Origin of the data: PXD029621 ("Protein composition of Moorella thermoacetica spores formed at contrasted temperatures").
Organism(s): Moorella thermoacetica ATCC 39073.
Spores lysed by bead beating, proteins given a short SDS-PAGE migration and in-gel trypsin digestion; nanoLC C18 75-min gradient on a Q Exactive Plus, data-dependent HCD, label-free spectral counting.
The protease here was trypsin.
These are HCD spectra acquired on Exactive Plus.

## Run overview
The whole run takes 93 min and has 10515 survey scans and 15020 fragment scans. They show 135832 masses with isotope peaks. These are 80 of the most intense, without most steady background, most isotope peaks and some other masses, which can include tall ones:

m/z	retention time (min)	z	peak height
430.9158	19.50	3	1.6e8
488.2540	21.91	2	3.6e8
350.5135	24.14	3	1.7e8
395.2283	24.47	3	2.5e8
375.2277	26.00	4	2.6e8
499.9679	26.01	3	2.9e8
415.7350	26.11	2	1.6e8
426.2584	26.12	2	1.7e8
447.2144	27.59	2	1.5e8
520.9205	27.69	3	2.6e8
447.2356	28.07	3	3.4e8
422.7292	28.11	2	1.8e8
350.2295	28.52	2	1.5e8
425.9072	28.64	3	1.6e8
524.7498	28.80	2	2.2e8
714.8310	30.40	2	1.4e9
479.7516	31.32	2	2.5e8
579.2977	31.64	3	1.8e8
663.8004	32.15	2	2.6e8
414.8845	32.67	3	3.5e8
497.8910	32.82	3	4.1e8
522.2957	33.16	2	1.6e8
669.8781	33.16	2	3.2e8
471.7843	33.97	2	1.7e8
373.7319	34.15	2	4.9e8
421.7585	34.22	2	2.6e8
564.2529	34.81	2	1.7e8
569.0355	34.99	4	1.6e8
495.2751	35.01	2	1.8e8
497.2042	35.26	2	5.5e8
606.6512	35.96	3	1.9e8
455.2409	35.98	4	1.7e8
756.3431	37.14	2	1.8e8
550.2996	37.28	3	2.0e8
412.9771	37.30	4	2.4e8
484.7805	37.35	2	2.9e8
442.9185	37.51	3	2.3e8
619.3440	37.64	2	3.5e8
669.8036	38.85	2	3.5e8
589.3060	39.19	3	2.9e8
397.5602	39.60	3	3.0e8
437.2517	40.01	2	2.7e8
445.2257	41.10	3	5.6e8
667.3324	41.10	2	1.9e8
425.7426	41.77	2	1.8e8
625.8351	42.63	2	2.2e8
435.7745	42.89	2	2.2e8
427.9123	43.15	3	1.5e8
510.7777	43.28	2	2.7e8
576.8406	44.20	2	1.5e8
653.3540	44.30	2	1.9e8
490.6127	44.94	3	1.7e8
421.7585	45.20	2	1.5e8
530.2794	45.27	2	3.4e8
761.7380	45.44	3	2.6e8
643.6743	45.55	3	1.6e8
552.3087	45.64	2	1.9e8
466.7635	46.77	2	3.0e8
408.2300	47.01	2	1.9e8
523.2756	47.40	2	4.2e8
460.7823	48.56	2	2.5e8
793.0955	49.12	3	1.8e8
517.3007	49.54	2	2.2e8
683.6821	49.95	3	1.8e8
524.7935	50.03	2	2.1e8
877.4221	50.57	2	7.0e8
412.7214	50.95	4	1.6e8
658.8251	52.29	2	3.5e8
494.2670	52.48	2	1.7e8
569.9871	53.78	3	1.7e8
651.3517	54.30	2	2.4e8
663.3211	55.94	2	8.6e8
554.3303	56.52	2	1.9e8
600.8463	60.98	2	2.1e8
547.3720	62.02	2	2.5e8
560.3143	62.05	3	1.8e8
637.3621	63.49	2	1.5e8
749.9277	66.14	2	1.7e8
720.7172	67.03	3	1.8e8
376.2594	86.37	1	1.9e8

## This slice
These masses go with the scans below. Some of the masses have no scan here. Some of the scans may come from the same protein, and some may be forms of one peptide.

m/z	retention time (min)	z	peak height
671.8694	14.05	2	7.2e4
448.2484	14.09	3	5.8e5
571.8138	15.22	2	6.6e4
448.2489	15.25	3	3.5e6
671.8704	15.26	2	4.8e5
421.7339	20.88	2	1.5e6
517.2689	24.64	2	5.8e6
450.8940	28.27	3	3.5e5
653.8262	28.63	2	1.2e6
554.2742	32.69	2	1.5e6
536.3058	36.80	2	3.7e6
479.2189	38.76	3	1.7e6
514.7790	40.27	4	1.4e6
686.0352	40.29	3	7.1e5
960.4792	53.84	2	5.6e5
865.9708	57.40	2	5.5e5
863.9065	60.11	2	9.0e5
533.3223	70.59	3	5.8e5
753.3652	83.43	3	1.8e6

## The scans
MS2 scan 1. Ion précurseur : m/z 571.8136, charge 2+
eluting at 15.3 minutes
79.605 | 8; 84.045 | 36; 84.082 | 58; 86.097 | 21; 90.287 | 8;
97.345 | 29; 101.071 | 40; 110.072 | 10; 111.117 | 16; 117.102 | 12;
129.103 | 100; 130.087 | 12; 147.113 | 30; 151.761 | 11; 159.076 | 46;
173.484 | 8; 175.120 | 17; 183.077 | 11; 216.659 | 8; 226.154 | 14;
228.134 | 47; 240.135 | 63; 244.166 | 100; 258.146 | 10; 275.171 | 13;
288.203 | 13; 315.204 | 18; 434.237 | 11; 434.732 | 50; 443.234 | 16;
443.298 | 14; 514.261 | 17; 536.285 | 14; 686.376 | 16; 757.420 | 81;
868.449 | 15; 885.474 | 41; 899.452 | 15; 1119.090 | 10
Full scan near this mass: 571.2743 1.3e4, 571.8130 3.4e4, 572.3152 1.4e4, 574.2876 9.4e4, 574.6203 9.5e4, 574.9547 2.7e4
Peak annotations: 244.17 y2, 129.10 y1-H2O, 757.42 y7, 240.14 b3-H2O, 84.08 immonium K-NH3, 434.73 y8-NH3^2+, 228.13 int(VQ), 159.08 b2, 885.47 y8, 101.07 immonium Q, 84.05 immonium Q-NH3, 147.11 y1, 315.20 y3, 686.38 y6, 868.45 y8-NH3, 899.45 b9, 536.29 y10^2+, 226.15 y2-H2O, 443.30 y4, 130.09 y1-NH3, 434.24 y8-H2O^2+, 258.15 b3
Candidates, best first:
  ASVQAQDKAPK 99%
Protein: Large ribosomal subunit protein bL21 (rplU, Q2RL02)

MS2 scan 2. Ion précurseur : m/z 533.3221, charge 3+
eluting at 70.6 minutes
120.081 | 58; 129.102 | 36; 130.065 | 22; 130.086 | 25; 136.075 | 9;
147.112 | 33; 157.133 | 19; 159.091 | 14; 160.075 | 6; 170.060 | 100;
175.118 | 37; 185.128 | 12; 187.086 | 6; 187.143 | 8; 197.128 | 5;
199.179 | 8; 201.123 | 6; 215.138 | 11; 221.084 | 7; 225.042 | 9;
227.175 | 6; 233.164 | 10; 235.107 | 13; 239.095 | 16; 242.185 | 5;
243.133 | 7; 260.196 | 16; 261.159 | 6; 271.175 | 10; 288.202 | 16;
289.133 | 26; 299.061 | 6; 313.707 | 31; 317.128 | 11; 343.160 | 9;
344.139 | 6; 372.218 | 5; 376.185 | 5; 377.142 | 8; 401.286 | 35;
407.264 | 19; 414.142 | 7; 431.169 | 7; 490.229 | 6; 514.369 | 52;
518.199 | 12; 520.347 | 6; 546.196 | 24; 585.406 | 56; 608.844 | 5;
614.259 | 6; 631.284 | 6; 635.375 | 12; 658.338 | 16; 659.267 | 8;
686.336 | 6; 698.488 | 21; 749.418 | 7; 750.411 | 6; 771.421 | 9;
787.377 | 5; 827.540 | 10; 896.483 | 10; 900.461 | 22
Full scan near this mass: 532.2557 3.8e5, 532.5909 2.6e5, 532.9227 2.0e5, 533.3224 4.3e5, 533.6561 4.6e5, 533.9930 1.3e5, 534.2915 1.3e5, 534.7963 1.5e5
Peak annotations: 585.41 y5, 514.37 y4, 175.12 y1, 401.29 y3, 900.46 b8, 698.49 y6, 658.34 b6, 288.20 y2, 215.14 b2, 271.18 y2-NH3, 827.54 y7, 771.42 b7, 187.14 a2, 197.13 b2-H2O
Candidates, best first:
  LTDKEALELAIILR 99%
Protein: Uncharacterized protein (Moth_0366, Q2RLI9)

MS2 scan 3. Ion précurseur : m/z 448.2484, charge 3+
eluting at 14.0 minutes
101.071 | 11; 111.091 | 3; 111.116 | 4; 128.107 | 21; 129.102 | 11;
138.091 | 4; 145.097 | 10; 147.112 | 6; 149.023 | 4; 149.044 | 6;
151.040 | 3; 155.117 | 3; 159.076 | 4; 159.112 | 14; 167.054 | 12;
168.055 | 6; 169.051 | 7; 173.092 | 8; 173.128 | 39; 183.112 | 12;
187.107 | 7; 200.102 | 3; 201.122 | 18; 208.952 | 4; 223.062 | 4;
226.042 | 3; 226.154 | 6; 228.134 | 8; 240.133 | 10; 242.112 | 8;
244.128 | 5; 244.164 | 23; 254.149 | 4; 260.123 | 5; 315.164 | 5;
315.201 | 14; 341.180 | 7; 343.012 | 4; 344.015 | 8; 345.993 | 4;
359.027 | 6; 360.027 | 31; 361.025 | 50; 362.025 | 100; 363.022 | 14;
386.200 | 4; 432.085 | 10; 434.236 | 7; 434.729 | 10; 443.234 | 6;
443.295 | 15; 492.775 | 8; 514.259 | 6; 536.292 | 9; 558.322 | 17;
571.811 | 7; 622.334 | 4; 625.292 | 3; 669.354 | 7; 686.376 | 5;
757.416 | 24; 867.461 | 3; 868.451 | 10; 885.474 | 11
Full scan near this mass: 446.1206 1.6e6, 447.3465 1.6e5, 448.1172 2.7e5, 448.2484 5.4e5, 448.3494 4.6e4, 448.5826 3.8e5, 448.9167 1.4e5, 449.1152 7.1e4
Relative to scan 1, the neutral mass is about 200.11 Da heavier. The peaks in common include that scan's y1, y2, y3, y4, y6, y7, y8 and y10^2+.
Peak annotations: 173.13 a2, 757.42 y7, 244.16 y2, 201.12 b2, 558.32 y5, 443.30 y4, 315.20 y3, 183.11 b2-H2O, 885.47 y8, 101.07 immonium Q, 129.10 y1-H2O, 868.45 y8-NH3, 434.73 y8-NH3^2+, 536.29 y10^2+, 242.11 int(TAS-H2O), 492.78 y9^2+, 571.81 y11^2+, 669.35 y6-NH3, 341.18 b4-H2O, 434.24 y8-H2O^2+, 147.11 y1, 226.15 y2-H2O, 260.12 int(TAS), 686.38 y6, 315.16 int(SVQ), 386.20 int(ASVQ), 622.33 y12^2+, 254.15 b3-H2O, 867.46 y8-H2O
Candidates, best first:
  VTASVQAQDKAPK 99%
Protein: Large ribosomal subunit protein bL21 (rplU, Q2RL02)

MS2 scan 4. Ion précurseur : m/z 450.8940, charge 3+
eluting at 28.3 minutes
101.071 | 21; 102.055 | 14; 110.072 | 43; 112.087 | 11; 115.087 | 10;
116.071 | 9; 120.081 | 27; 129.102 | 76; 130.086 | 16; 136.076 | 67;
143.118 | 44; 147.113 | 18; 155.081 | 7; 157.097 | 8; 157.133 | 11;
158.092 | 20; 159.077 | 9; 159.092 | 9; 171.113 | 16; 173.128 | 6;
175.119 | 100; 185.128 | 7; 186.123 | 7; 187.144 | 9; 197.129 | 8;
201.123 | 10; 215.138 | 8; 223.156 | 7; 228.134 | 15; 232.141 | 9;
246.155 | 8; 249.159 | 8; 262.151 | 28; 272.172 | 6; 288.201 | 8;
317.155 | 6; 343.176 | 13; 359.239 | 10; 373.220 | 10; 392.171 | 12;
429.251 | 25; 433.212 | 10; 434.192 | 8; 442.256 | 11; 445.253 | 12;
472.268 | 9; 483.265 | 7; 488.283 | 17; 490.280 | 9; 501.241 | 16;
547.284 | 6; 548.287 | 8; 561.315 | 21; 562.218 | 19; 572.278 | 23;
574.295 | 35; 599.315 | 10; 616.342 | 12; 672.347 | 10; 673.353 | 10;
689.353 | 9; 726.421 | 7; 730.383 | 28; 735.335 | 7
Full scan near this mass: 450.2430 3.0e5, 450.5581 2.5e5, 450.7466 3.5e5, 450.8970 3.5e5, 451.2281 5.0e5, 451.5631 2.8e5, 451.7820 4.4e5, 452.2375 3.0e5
Peak annotations: 175.12 y1, 136.08 immonium Y, 572.28 b6, 101.07 immonium Q, 158.09 y1-NH3, 488.28 y4, 501.24 b5, 102.06 immonium E, 616.34 y5, 112.09 immonium R-NH3, 359.24 y3, 599.32 y5-NH3, 246.16 y2, 735.34 b7
Candidates, best first:
  SRGAEAYQELAR 90%
Protein: Sporulation initiation inhibitor protein Soj (Moth_2516, Q2RFJ1)

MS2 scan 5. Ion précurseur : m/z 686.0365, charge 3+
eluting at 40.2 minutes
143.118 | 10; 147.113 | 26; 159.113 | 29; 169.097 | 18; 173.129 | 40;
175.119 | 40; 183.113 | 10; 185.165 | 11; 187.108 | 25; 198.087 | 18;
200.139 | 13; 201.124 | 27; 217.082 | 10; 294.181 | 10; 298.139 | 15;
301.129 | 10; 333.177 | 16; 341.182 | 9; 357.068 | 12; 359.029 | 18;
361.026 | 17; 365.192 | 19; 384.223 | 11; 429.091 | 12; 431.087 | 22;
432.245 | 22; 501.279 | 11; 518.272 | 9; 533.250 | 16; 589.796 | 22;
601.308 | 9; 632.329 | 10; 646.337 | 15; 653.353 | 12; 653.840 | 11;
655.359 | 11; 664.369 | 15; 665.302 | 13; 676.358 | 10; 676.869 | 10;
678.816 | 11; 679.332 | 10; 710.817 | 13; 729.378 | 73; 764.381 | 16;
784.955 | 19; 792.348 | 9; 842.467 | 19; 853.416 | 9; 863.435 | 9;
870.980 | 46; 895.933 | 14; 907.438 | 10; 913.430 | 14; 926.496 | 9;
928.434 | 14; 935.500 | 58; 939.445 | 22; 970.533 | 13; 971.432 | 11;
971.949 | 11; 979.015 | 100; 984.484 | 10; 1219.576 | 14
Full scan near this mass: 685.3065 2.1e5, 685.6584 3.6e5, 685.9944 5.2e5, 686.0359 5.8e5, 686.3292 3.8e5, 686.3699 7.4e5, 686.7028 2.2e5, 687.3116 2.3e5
Peak annotations: 979.02 y18^2+, 729.38 y7, 935.50 y17^2+, 870.98 y16^2+, 159.11 a2, 147.11 y1, 187.11 b2, 432.25 y4, 365.19 y7^2+, 784.96 y14^2+, 842.47 y8, 169.10 b2-H2O, 333.18 y3, 298.14 b3-H2O, 664.37 b12^2+, 655.36 b12-H2O^2+, 217.08 int(SE), 632.33 y6, 926.50 y17-H2O^2+
Candidates, best first:
  VSEGDTLRVEKLPAEVGEK 99%
Protein: Large ribosomal subunit protein bL21 (rplU, Q2RL02)

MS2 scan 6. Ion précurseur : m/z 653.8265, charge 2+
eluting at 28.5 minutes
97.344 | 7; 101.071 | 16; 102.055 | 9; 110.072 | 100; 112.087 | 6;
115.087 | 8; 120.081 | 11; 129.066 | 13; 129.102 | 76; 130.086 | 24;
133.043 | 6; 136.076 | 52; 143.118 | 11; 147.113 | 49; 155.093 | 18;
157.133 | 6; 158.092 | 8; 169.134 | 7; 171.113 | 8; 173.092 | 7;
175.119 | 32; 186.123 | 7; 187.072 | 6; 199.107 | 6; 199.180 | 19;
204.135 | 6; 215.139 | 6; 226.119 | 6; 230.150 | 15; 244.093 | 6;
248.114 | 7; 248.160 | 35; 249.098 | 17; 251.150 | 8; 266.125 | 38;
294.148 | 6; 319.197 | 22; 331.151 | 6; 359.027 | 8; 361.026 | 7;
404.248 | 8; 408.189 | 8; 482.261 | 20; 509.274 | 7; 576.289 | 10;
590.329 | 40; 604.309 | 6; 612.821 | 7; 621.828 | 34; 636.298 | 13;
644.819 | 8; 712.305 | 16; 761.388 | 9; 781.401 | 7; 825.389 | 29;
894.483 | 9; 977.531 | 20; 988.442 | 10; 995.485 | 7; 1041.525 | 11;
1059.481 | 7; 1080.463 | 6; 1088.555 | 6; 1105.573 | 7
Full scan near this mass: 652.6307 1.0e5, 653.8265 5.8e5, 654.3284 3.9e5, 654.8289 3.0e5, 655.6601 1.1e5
Peak annotations: 110.07 immonium H, 129.10 y1-H2O, 136.08 immonium Y, 147.11 y1, 266.13 b2, 248.16 y2, 621.83 precursor-CH4SO^2+, 825.39 b7, 130.09 y1-NH3, 319.20 y3, 977.53 y9-CH4SO, 482.26 y4, 249.10 b2-NH3, 712.31 b6, 101.07 immonium Q, 230.15 y2-H2O, 143.12 int(GI-CO), 1041.53 y9, 576.29 y10-H2O^2+, 988.44 b8, 894.48 y8, 102.06 immonium E, 761.39 b7-CH4SO, 644.82 precursor-H2O^2+, 171.11 int(GI), 995.49 b9-CH4SO, 781.40 y7, 248.11 b2-H2O, 1059.48 b9, 173.09 int(AT), 187.07 int(EG)
Candidates, best first:
  HQM(ox)LEGIYATK 99%
Protein: Uncharacterized protein (Moth_0366, Q2RLI9)

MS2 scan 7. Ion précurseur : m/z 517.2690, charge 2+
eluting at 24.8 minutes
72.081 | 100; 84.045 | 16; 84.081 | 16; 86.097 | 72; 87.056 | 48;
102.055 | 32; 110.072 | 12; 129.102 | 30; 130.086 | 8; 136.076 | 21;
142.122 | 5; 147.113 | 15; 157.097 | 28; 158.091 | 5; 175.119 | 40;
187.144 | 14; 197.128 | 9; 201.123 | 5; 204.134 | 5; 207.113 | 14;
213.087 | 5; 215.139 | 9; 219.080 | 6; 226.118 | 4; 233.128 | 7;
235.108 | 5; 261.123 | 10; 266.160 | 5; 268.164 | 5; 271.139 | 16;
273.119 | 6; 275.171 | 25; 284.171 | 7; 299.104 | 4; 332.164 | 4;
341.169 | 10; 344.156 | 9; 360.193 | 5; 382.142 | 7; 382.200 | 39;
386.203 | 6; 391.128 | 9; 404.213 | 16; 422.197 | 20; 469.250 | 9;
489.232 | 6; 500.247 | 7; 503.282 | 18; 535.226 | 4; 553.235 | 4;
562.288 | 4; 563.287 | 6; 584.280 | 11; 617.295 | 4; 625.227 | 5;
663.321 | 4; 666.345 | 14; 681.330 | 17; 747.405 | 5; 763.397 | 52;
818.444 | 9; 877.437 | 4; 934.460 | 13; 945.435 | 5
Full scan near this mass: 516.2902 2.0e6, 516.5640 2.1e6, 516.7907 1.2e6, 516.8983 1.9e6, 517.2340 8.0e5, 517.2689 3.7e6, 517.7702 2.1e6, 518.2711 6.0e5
Peak annotations: 72.08 immonium V, 763.40 y7, 87.06 immonium N, 382.20 y7^2+, 102.06 immonium E, 129.10 a2, 157.10 b2, 275.17 y3, 136.08 immonium Y, 503.28 y5, 404.21 y4, 84.05 immonium E-H2O, 84.08 immonium K-NH3, 271.14 b3, 147.11 y1, 666.35 y6, 934.46 y9, 261.12 int(PY), 130.09 y1-NH3, 233.13 int(PY-CO), 386.20 y4-H2O, 489.23 int(PYVE), 360.19 int(PYV), 201.12 y2-NH3, 617.30 int(PYVEGA), 877.44 y8
Candidates, best first:
  VGNPYVEGAK 99%
Protein: Large ribosomal subunit protein bL21 (rplU, Q2RL02)

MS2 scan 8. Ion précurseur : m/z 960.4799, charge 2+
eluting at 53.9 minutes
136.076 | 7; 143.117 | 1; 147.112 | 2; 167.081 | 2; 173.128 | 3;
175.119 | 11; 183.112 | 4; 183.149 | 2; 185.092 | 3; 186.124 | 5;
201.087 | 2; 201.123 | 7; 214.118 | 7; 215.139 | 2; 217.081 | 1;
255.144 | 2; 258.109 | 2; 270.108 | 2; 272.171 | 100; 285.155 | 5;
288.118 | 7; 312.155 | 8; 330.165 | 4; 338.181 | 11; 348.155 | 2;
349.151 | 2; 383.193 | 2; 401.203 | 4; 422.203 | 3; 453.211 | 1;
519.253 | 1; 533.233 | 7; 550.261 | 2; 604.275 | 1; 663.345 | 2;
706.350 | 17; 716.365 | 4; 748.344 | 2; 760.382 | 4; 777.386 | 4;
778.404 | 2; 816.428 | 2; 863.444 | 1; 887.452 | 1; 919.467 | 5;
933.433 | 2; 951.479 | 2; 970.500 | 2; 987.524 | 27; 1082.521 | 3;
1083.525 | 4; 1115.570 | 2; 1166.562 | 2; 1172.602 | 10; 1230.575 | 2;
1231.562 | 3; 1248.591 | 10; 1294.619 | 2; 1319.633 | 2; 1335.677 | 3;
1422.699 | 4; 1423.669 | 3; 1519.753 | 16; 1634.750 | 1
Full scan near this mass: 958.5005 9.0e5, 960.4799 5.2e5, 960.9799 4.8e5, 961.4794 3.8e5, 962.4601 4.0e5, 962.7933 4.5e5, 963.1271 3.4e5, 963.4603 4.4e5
Peak annotations: 272.17 y2, 987.52 y8, 1519.75 y13, 175.12 y1, 1172.60 y10, 312.16 b3-H2O, 201.12 b2, 288.12 int(SEA), 533.23 y4-NH3, 136.08 immonium Y, 777.39 y6, 330.17 b3, 183.11 b2-H2O, 760.38 y13^2+, 1422.70 y12, 401.20 b4, 173.13 a2, 1335.68 y11, 185.09 int(PS), 383.19 b4-H2O, 933.43 b9, 663.35 y5, 201.09 int(EA), 348.16 int(PSY), 550.26 y4, 349.15 int(YGQ), 970.50 y8-NH3, 255.14 y2-NH3, 270.11 int(SEA-H2O), 951.48 precursor-H2O^2+, 167.08 int(PS-H2O), 748.34 b7, 217.08 int(SE)
Candidates, best first:
  LSEAPSYGQPINLYDPR 99%
Protein: Sporulation initiation inhibitor protein Soj (Moth_2516, Q2RFJ1)

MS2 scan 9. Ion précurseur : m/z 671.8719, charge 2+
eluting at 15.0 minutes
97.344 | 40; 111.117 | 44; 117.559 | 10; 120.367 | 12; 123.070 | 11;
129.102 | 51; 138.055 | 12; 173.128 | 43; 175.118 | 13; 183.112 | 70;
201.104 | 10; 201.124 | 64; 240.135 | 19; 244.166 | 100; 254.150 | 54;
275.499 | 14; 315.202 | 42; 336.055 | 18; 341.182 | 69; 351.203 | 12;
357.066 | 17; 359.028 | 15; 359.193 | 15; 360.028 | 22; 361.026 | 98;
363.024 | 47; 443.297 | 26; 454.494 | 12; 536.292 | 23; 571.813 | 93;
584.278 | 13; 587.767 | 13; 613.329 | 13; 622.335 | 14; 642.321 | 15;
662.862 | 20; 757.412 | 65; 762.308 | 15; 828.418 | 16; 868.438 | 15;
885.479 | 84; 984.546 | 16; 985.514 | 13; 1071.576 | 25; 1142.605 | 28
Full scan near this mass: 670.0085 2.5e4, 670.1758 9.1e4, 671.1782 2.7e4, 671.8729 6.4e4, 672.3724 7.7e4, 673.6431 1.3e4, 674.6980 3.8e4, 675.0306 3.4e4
Same neutral mass as scan 3, in a different charge state. The peaks in common include scan 3's y2, y3, y4, y7, y8, y10^2+, y11^2+ and y12^2+.
Peak annotations: 244.17 y2, 571.81 y11^2+, 885.48 y8, 183.11 b2-H2O, 341.18 b4-H2O, 757.41 y7, 201.12 b2, 254.15 b3-H2O, 129.10 y1-H2O, 173.13 a2, 315.20 y3, 1142.61 y11, 443.30 y4, 1071.58 y10, 536.29 y10^2+, 662.86 precursor-H2O^2+, 984.55 y9, 359.19 b4, 622.34 y12^2+, 613.33 y12-H2O^2+
Candidates, best first:
  VTASVQAQDKAPK 99%
Protein: Large ribosomal subunit protein bL21 (rplU, Q2RL02)

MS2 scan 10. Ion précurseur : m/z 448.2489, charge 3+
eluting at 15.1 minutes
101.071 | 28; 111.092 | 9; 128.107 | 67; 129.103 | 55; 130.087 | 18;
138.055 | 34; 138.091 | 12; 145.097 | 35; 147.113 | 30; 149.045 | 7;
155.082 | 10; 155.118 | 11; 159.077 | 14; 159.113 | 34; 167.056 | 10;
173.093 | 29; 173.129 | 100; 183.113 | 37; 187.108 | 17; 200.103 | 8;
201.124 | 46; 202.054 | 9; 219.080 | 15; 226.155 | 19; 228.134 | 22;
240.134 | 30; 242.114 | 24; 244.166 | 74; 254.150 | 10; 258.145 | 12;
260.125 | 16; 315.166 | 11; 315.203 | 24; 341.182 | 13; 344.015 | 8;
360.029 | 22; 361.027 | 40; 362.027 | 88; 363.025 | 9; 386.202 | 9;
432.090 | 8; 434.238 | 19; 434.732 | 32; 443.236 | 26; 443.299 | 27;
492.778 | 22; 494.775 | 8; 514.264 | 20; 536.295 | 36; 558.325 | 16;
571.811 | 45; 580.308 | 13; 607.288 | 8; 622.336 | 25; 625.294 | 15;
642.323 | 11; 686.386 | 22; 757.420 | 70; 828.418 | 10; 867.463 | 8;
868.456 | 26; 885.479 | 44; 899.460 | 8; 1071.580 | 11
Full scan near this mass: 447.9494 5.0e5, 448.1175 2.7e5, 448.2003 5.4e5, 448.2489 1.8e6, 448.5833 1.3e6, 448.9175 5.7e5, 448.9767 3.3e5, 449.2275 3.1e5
Same precursor as scan 3. Shared peaks include that scan's y5, y6, y7, y8, y9^2+, y10^2+, y11^2+ and y12^2+.
Peak annotations: 173.13 a2, 244.17 y2, 757.42 y7, 129.10 y1-H2O, 201.12 b2, 571.81 y11^2+, 885.48 y8, 183.11 b2-H2O, 536.30 y10^2+, 145.10 int(TA-CO), 159.11 int(SV-CO), 434.73 y8-NH3^2+, 240.13 int(ASV-H2O), 147.11 y1, 173.09 int(TA), 101.07 immonium Q, 443.30 y4, 868.46 y8-NH3, 622.34 y12^2+, 242.11 int(TAS-H2O), 315.20 y3, 492.78 y9^2+, 686.39 y6, 228.13 int(VQ), 226.16 y2-H2O, 434.24 y8-H2O^2+, 130.09 y1-NH3, 187.11 int(SV), 260.13 int(TAS), 558.33 y5, 159.08 int(AS), 341.18 b4-H2O, 258.15 int(ASV), 315.17 int(SVQ), 1071.58 y10, 254.15 b3-H2O, 155.08 int(TA-H2O), 386.20 int(ASVQ), 200.10 int(QA), 867.46 y8-H2O
Candidates, best first:
  VTASVQAQDKAPK 99%
Protein: Large ribosomal subunit protein bL21 (rplU, Q2RL02)

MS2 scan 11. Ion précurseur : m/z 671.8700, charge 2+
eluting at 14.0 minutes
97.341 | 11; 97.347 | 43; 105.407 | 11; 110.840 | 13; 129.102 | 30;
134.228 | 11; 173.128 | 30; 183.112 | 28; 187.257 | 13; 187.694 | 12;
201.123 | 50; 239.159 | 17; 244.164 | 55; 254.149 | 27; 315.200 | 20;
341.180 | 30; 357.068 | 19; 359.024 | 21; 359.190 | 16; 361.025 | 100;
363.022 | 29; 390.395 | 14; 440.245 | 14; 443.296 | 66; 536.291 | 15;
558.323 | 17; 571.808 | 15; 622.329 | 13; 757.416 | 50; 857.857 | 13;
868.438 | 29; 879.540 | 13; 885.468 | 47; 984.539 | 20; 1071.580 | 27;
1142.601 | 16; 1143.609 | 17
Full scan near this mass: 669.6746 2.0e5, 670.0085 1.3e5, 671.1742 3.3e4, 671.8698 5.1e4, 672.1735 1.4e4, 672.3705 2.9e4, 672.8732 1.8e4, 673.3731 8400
The same neutral mass as scan 10, at another charge. Shared peaks include that scan's y4, y5, y7, y8, y10, y10^2+, y11^2+ and y12^2+.
Peak annotations: 443.30 y4, 244.16 y2, 201.12 b2, 757.42 y7, 885.47 y8, 173.13 a2, 129.10 y1-H2O, 341.18 b4-H2O, 868.44 y8-NH3, 183.11 b2-H2O, 1071.58 y10, 254.15 b3-H2O, 984.54 y9, 315.20 y3, 558.32 y5, 1143.61 y11 M+1, 359.19 b4, 1142.60 y11, 536.29 y10^2+, 571.81 y11^2+, 440.25 b5-H2O, 622.33 y12^2+
Candidates, best first:
  VTASVQAQDKAPK 99%
Protein: Large ribosomal subunit protein bL21 (rplU, Q2RL02)

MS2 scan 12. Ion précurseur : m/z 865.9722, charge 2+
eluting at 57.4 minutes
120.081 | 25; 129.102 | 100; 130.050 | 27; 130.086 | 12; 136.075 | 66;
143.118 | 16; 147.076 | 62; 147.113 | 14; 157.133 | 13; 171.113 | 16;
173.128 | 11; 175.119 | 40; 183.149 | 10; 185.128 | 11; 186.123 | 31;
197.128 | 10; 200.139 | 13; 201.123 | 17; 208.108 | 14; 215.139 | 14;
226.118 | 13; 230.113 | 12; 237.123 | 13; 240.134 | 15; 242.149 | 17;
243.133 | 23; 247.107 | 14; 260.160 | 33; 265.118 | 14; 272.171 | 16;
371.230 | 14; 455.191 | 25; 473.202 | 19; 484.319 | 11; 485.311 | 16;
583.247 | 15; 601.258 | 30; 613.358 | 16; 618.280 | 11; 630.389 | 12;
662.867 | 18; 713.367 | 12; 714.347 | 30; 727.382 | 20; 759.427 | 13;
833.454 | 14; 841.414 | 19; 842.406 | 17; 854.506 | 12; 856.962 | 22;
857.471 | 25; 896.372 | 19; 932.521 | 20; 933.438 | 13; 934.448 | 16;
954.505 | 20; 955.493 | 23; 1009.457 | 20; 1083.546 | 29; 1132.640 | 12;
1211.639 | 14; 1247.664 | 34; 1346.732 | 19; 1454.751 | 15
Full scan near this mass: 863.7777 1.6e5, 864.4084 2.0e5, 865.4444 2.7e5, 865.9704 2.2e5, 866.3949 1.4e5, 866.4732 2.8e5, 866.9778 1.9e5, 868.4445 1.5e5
Peak annotations: 136.08 immonium Y, 147.08 y1, 260.16 y2, 714.35 b6-NH3, 601.26 b5-NH3, 1083.55 b9-H2O, 130.05 y1-NH3, 857.47 precursor-NH3^2+, 243.13 y2-NH3, 955.49 b8-NH3, 856.96 precursor-H2O^2+, 727.38 b12-H2O^2+, 954.51 b8-H2O, 841.41 b7-H2O, 473.20 b4-NH3, 662.87 b11-H2O^2+, 242.15 y2-H2O, 842.41 b7-NH3, 613.36 y5-NH3, 1454.75 b12-NH3, 1211.64 b10-H2O, 371.23 int(IEK), 247.11 int(YT-H2O), 265.12 int(YT), 208.11 b2-H2O, 759.43 y6, 226.12 b2, 237.12 int(YT-CO), 713.37 b6-H2O, 854.51 y7-H2O, 230.11 int(TQ), 630.39 y5, 618.28 b5
Candidates, best first:
  QPYTQLQIEKIEIQ 90%
Protein: Large ribosomal subunit protein bL21 (rplU, Q2RL02)

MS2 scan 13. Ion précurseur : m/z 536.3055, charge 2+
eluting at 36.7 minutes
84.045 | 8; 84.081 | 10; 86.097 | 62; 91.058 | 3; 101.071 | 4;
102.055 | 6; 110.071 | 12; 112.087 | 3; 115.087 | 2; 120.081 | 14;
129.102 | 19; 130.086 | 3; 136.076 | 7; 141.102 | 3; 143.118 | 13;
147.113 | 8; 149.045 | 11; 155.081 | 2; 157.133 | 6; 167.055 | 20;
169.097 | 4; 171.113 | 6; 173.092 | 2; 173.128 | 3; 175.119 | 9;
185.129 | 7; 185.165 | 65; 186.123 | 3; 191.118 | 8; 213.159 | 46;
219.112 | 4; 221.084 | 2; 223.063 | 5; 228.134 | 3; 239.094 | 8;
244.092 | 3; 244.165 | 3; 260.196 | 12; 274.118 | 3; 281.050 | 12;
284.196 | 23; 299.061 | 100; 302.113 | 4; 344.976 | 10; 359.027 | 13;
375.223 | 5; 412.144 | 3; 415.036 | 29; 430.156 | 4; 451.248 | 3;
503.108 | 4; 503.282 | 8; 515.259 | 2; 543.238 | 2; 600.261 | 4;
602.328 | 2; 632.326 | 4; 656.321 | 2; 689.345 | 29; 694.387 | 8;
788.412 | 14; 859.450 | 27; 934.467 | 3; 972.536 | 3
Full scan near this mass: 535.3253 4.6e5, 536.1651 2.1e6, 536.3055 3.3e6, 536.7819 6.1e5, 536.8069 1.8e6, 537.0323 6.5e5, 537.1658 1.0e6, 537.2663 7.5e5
Peak annotations: 185.17 a2, 86.10 immonium L/I, 213.16 b2, 689.35 y7, 859.45 y9, 284.20 b3, 129.10 y1-H2O, 788.41 y8, 143.12 int(AV-CO), 260.20 y2, 84.08 immonium K-NH3, 147.11 y1, 84.05 immonium E-H2O, 503.28 y5, 185.13 int(LA), 102.06 immonium E, 171.11 int(AV), 157.13 int(LA-CO), 375.22 y3, 632.33 y6, 244.09 int(GEG), 130.09 y1-NH3, 228.13 int(AVG), 972.54 y10
Candidates, best first:
  VLAVGEGADLK 99%
Protein: Large ribosomal subunit protein bL21 (rplU, Q2RL02)

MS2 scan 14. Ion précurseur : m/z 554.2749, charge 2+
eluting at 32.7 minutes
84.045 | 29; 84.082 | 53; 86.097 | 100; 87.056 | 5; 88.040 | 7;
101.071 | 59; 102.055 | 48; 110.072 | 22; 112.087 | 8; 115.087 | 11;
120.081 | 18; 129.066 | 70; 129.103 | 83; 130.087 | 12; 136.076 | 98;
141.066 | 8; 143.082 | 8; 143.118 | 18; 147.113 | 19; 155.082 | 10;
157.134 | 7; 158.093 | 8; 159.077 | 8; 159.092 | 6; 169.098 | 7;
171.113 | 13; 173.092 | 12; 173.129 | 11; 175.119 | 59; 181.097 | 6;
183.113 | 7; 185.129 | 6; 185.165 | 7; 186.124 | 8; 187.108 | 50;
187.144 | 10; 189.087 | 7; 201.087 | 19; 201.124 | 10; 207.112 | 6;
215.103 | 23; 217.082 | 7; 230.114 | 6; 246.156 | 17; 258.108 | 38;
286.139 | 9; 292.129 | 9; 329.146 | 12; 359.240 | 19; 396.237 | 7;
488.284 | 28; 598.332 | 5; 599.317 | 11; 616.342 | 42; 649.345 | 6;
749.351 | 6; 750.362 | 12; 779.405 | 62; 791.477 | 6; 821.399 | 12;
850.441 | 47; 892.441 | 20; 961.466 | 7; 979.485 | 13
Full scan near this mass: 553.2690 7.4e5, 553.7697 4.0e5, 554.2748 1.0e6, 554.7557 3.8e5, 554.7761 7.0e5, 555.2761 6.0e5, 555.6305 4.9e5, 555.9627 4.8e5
Against scan 4, the neutral mass is about 243.12 Da lighter. Recurring here: that scan's y1, y2, y3, y4 and y5. Moved by the same mass: scan 4's b5 to 258.11 (b3 here), b6 to 329.15 (b4 here).
Peak annotations: 86.10 immonium L/I, 136.08 immonium Y, 129.07 b2, 779.41 y6, 101.07 a2, 175.12 y1, 102.06 immonium E, 850.44 y7, 616.34 y5, 258.11 b3, 84.05 immonium E-H2O, 488.28 y4, 359.24 y3, 201.09 int(AE), 246.16 y2, 979.49 y8, 173.09 int(AE-CO), 329.15 b4, 599.32 y5-NH3, 292.13 int(YQ), 158.09 y1-NH3, 112.09 immonium R-NH3, 961.47 y8-H2O, 157.13 int(LA-CO), 230.11 a3, 185.13 int(LA), 598.33 y5-H2O
Candidates, best first:
  GAEAYQELAR 99%
Protein: Sporulation initiation inhibitor protein Soj (Moth_2516, Q2RFJ1)

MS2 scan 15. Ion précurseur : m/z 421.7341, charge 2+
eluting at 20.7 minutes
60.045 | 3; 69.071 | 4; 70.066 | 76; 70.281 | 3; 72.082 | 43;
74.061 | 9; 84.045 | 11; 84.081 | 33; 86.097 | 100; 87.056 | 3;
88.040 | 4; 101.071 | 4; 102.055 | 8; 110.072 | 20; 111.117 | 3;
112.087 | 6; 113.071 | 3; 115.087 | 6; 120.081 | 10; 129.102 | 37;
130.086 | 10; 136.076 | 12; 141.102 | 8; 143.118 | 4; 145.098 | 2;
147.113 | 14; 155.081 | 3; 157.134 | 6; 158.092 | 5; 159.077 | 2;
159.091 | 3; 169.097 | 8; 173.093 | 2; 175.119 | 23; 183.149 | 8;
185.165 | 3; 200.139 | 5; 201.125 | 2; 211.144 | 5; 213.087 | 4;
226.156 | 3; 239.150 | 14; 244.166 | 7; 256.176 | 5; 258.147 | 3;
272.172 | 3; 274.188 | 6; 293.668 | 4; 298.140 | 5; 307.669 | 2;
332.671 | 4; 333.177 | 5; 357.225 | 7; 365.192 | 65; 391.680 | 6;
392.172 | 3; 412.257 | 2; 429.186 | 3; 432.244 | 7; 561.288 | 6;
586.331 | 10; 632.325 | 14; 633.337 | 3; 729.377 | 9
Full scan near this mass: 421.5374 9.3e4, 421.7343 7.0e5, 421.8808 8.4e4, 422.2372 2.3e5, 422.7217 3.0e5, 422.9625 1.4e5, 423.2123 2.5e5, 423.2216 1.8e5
Compared with scan 5, the neutral mass is about 1213.63 Da lighter. Shared peaks include that scan's y1, y3, y4, y6, y7 and y7^2+.
Peak annotations: 86.10 immonium L/I, 70.07 immonium P, 365.19 y7^2+, 72.08 immonium V, 129.10 y1-H2O, 84.08 immonium K-NH3, 147.11 y1, 632.33 y6, 84.05 immonium E-H2O, 130.09 y1-NH3, 729.38 y7, 102.06 immonium E, 169.10 int(PA), 141.10 int(PA-CO), 183.15 a2, 432.24 y4, 561.29 y5, 298.14 int(PAE), 333.18 y3, 211.14 b2, 258.15 y2-H2O
Candidates, best first:
  LPAEVGEK 99%
Protein: Large ribosomal subunit protein bL21 (rplU, Q2RL02)

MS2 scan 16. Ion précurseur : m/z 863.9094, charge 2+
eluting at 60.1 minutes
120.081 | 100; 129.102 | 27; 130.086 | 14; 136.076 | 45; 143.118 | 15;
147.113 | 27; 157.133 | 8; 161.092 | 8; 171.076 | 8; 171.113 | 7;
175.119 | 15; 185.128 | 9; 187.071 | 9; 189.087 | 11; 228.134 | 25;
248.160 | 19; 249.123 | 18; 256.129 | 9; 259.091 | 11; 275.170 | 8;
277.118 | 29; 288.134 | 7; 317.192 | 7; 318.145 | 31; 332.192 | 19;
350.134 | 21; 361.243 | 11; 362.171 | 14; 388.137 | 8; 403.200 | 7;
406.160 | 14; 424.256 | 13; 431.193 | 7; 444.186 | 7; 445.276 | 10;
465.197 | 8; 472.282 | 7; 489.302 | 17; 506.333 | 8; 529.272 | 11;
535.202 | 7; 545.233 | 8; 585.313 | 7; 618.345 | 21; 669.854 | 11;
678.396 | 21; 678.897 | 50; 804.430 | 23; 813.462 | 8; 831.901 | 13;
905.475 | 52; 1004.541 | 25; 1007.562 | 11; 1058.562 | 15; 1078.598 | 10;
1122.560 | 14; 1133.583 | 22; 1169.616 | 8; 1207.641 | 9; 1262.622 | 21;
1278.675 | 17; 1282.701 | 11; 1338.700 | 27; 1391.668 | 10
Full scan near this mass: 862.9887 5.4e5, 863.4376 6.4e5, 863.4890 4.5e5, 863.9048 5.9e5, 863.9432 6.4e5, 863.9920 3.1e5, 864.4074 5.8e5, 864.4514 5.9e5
Peak annotations: 120.08 immonium F, 905.48 y7, 318.15 b3-H2O, 277.12 int(FE), 129.10 y1-H2O, 147.11 y1, 1004.54 y8, 804.43 y6, 1133.58 y9, 1262.62 y10, 618.35 y5, 248.16 y2, 249.12 int(TF), 489.30 y4, 130.09 y1-NH3, 406.16 int(FEE), 259.09 int(EE), 361.24 y3, 189.09 b2, 1391.67 y11, 465.20 b4, 171.08 b2-H2O, 388.14 int(EEE), 161.09 a2, 545.23 int(TWEQ), 535.20 int(FEEE), 444.19 int(WEQ), 288.13 int(TW)
Candidates, best first:
  STFEEEVTWEQITK 99%
Protein: Uncharacterized protein (Moth_0366, Q2RLI9)

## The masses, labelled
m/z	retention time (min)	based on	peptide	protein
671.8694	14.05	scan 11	VTASVQAQDKAPK	rplU
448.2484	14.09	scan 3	VTASVQAQDKAPK	rplU
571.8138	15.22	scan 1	ASVQAQDKAPK	rplU
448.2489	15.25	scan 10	VTASVQAQDKAPK	rplU
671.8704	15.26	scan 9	VTASVQAQDKAPK	rplU
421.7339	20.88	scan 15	LPAEVGEK	rplU
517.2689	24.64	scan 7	VGNPYVEGAK	rplU
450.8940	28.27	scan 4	SRGAEAYQELAR	Sporulation initiation inhibitor protein Soj (Q2RFJ1)
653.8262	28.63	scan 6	HQM(ox)LEGIYATK	Uncharacterized protein (Q2RLI9)
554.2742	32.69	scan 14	GAEAYQELAR	Sporulation initiation inhibitor protein Soj (Q2RFJ1)
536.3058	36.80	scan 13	VLAVGEGADLK	rplU
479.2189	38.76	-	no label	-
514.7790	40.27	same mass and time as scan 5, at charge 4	VSEGDTLRVEKLPAEVGEK	rplU
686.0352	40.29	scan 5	VSEGDTLRVEKLPAEVGEK	rplU
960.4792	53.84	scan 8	LSEAPSYGQPINLYDPR	Sporulation initiation inhibitor protein Soj (Q2RFJ1)
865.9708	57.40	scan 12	QPYTQLQIEKIEIQ	rplU
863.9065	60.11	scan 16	STFEEEVTWEQITK	Uncharacterized protein (Q2RLI9)
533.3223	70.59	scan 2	LTDKEALELAIILR	Uncharacterized protein (Q2RLI9)
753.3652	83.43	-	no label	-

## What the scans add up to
- Scans 1, 3, 5, 7, 9, 10, 11, 12, 13 and 15: 7 peptides of Large ribosomal subunit protein bL21 (rplU, Q2RL02). These scans cover residues 14-32, 38-71 and 91-104 of its 104 residues.
- Scans 2, 6 and 16: 3 peptides of Uncharacterized protein (Moth_0366, Q2RLI9). These scans cover residues 186-213 and 221-231 of its 323 residues.
- Scans 4, 8 and 14: 3 peptides of Sporulation initiation inhibitor protein Soj (Moth_2516, Q2RFJ1). These scans cover residues 219-247 of its 253 residues.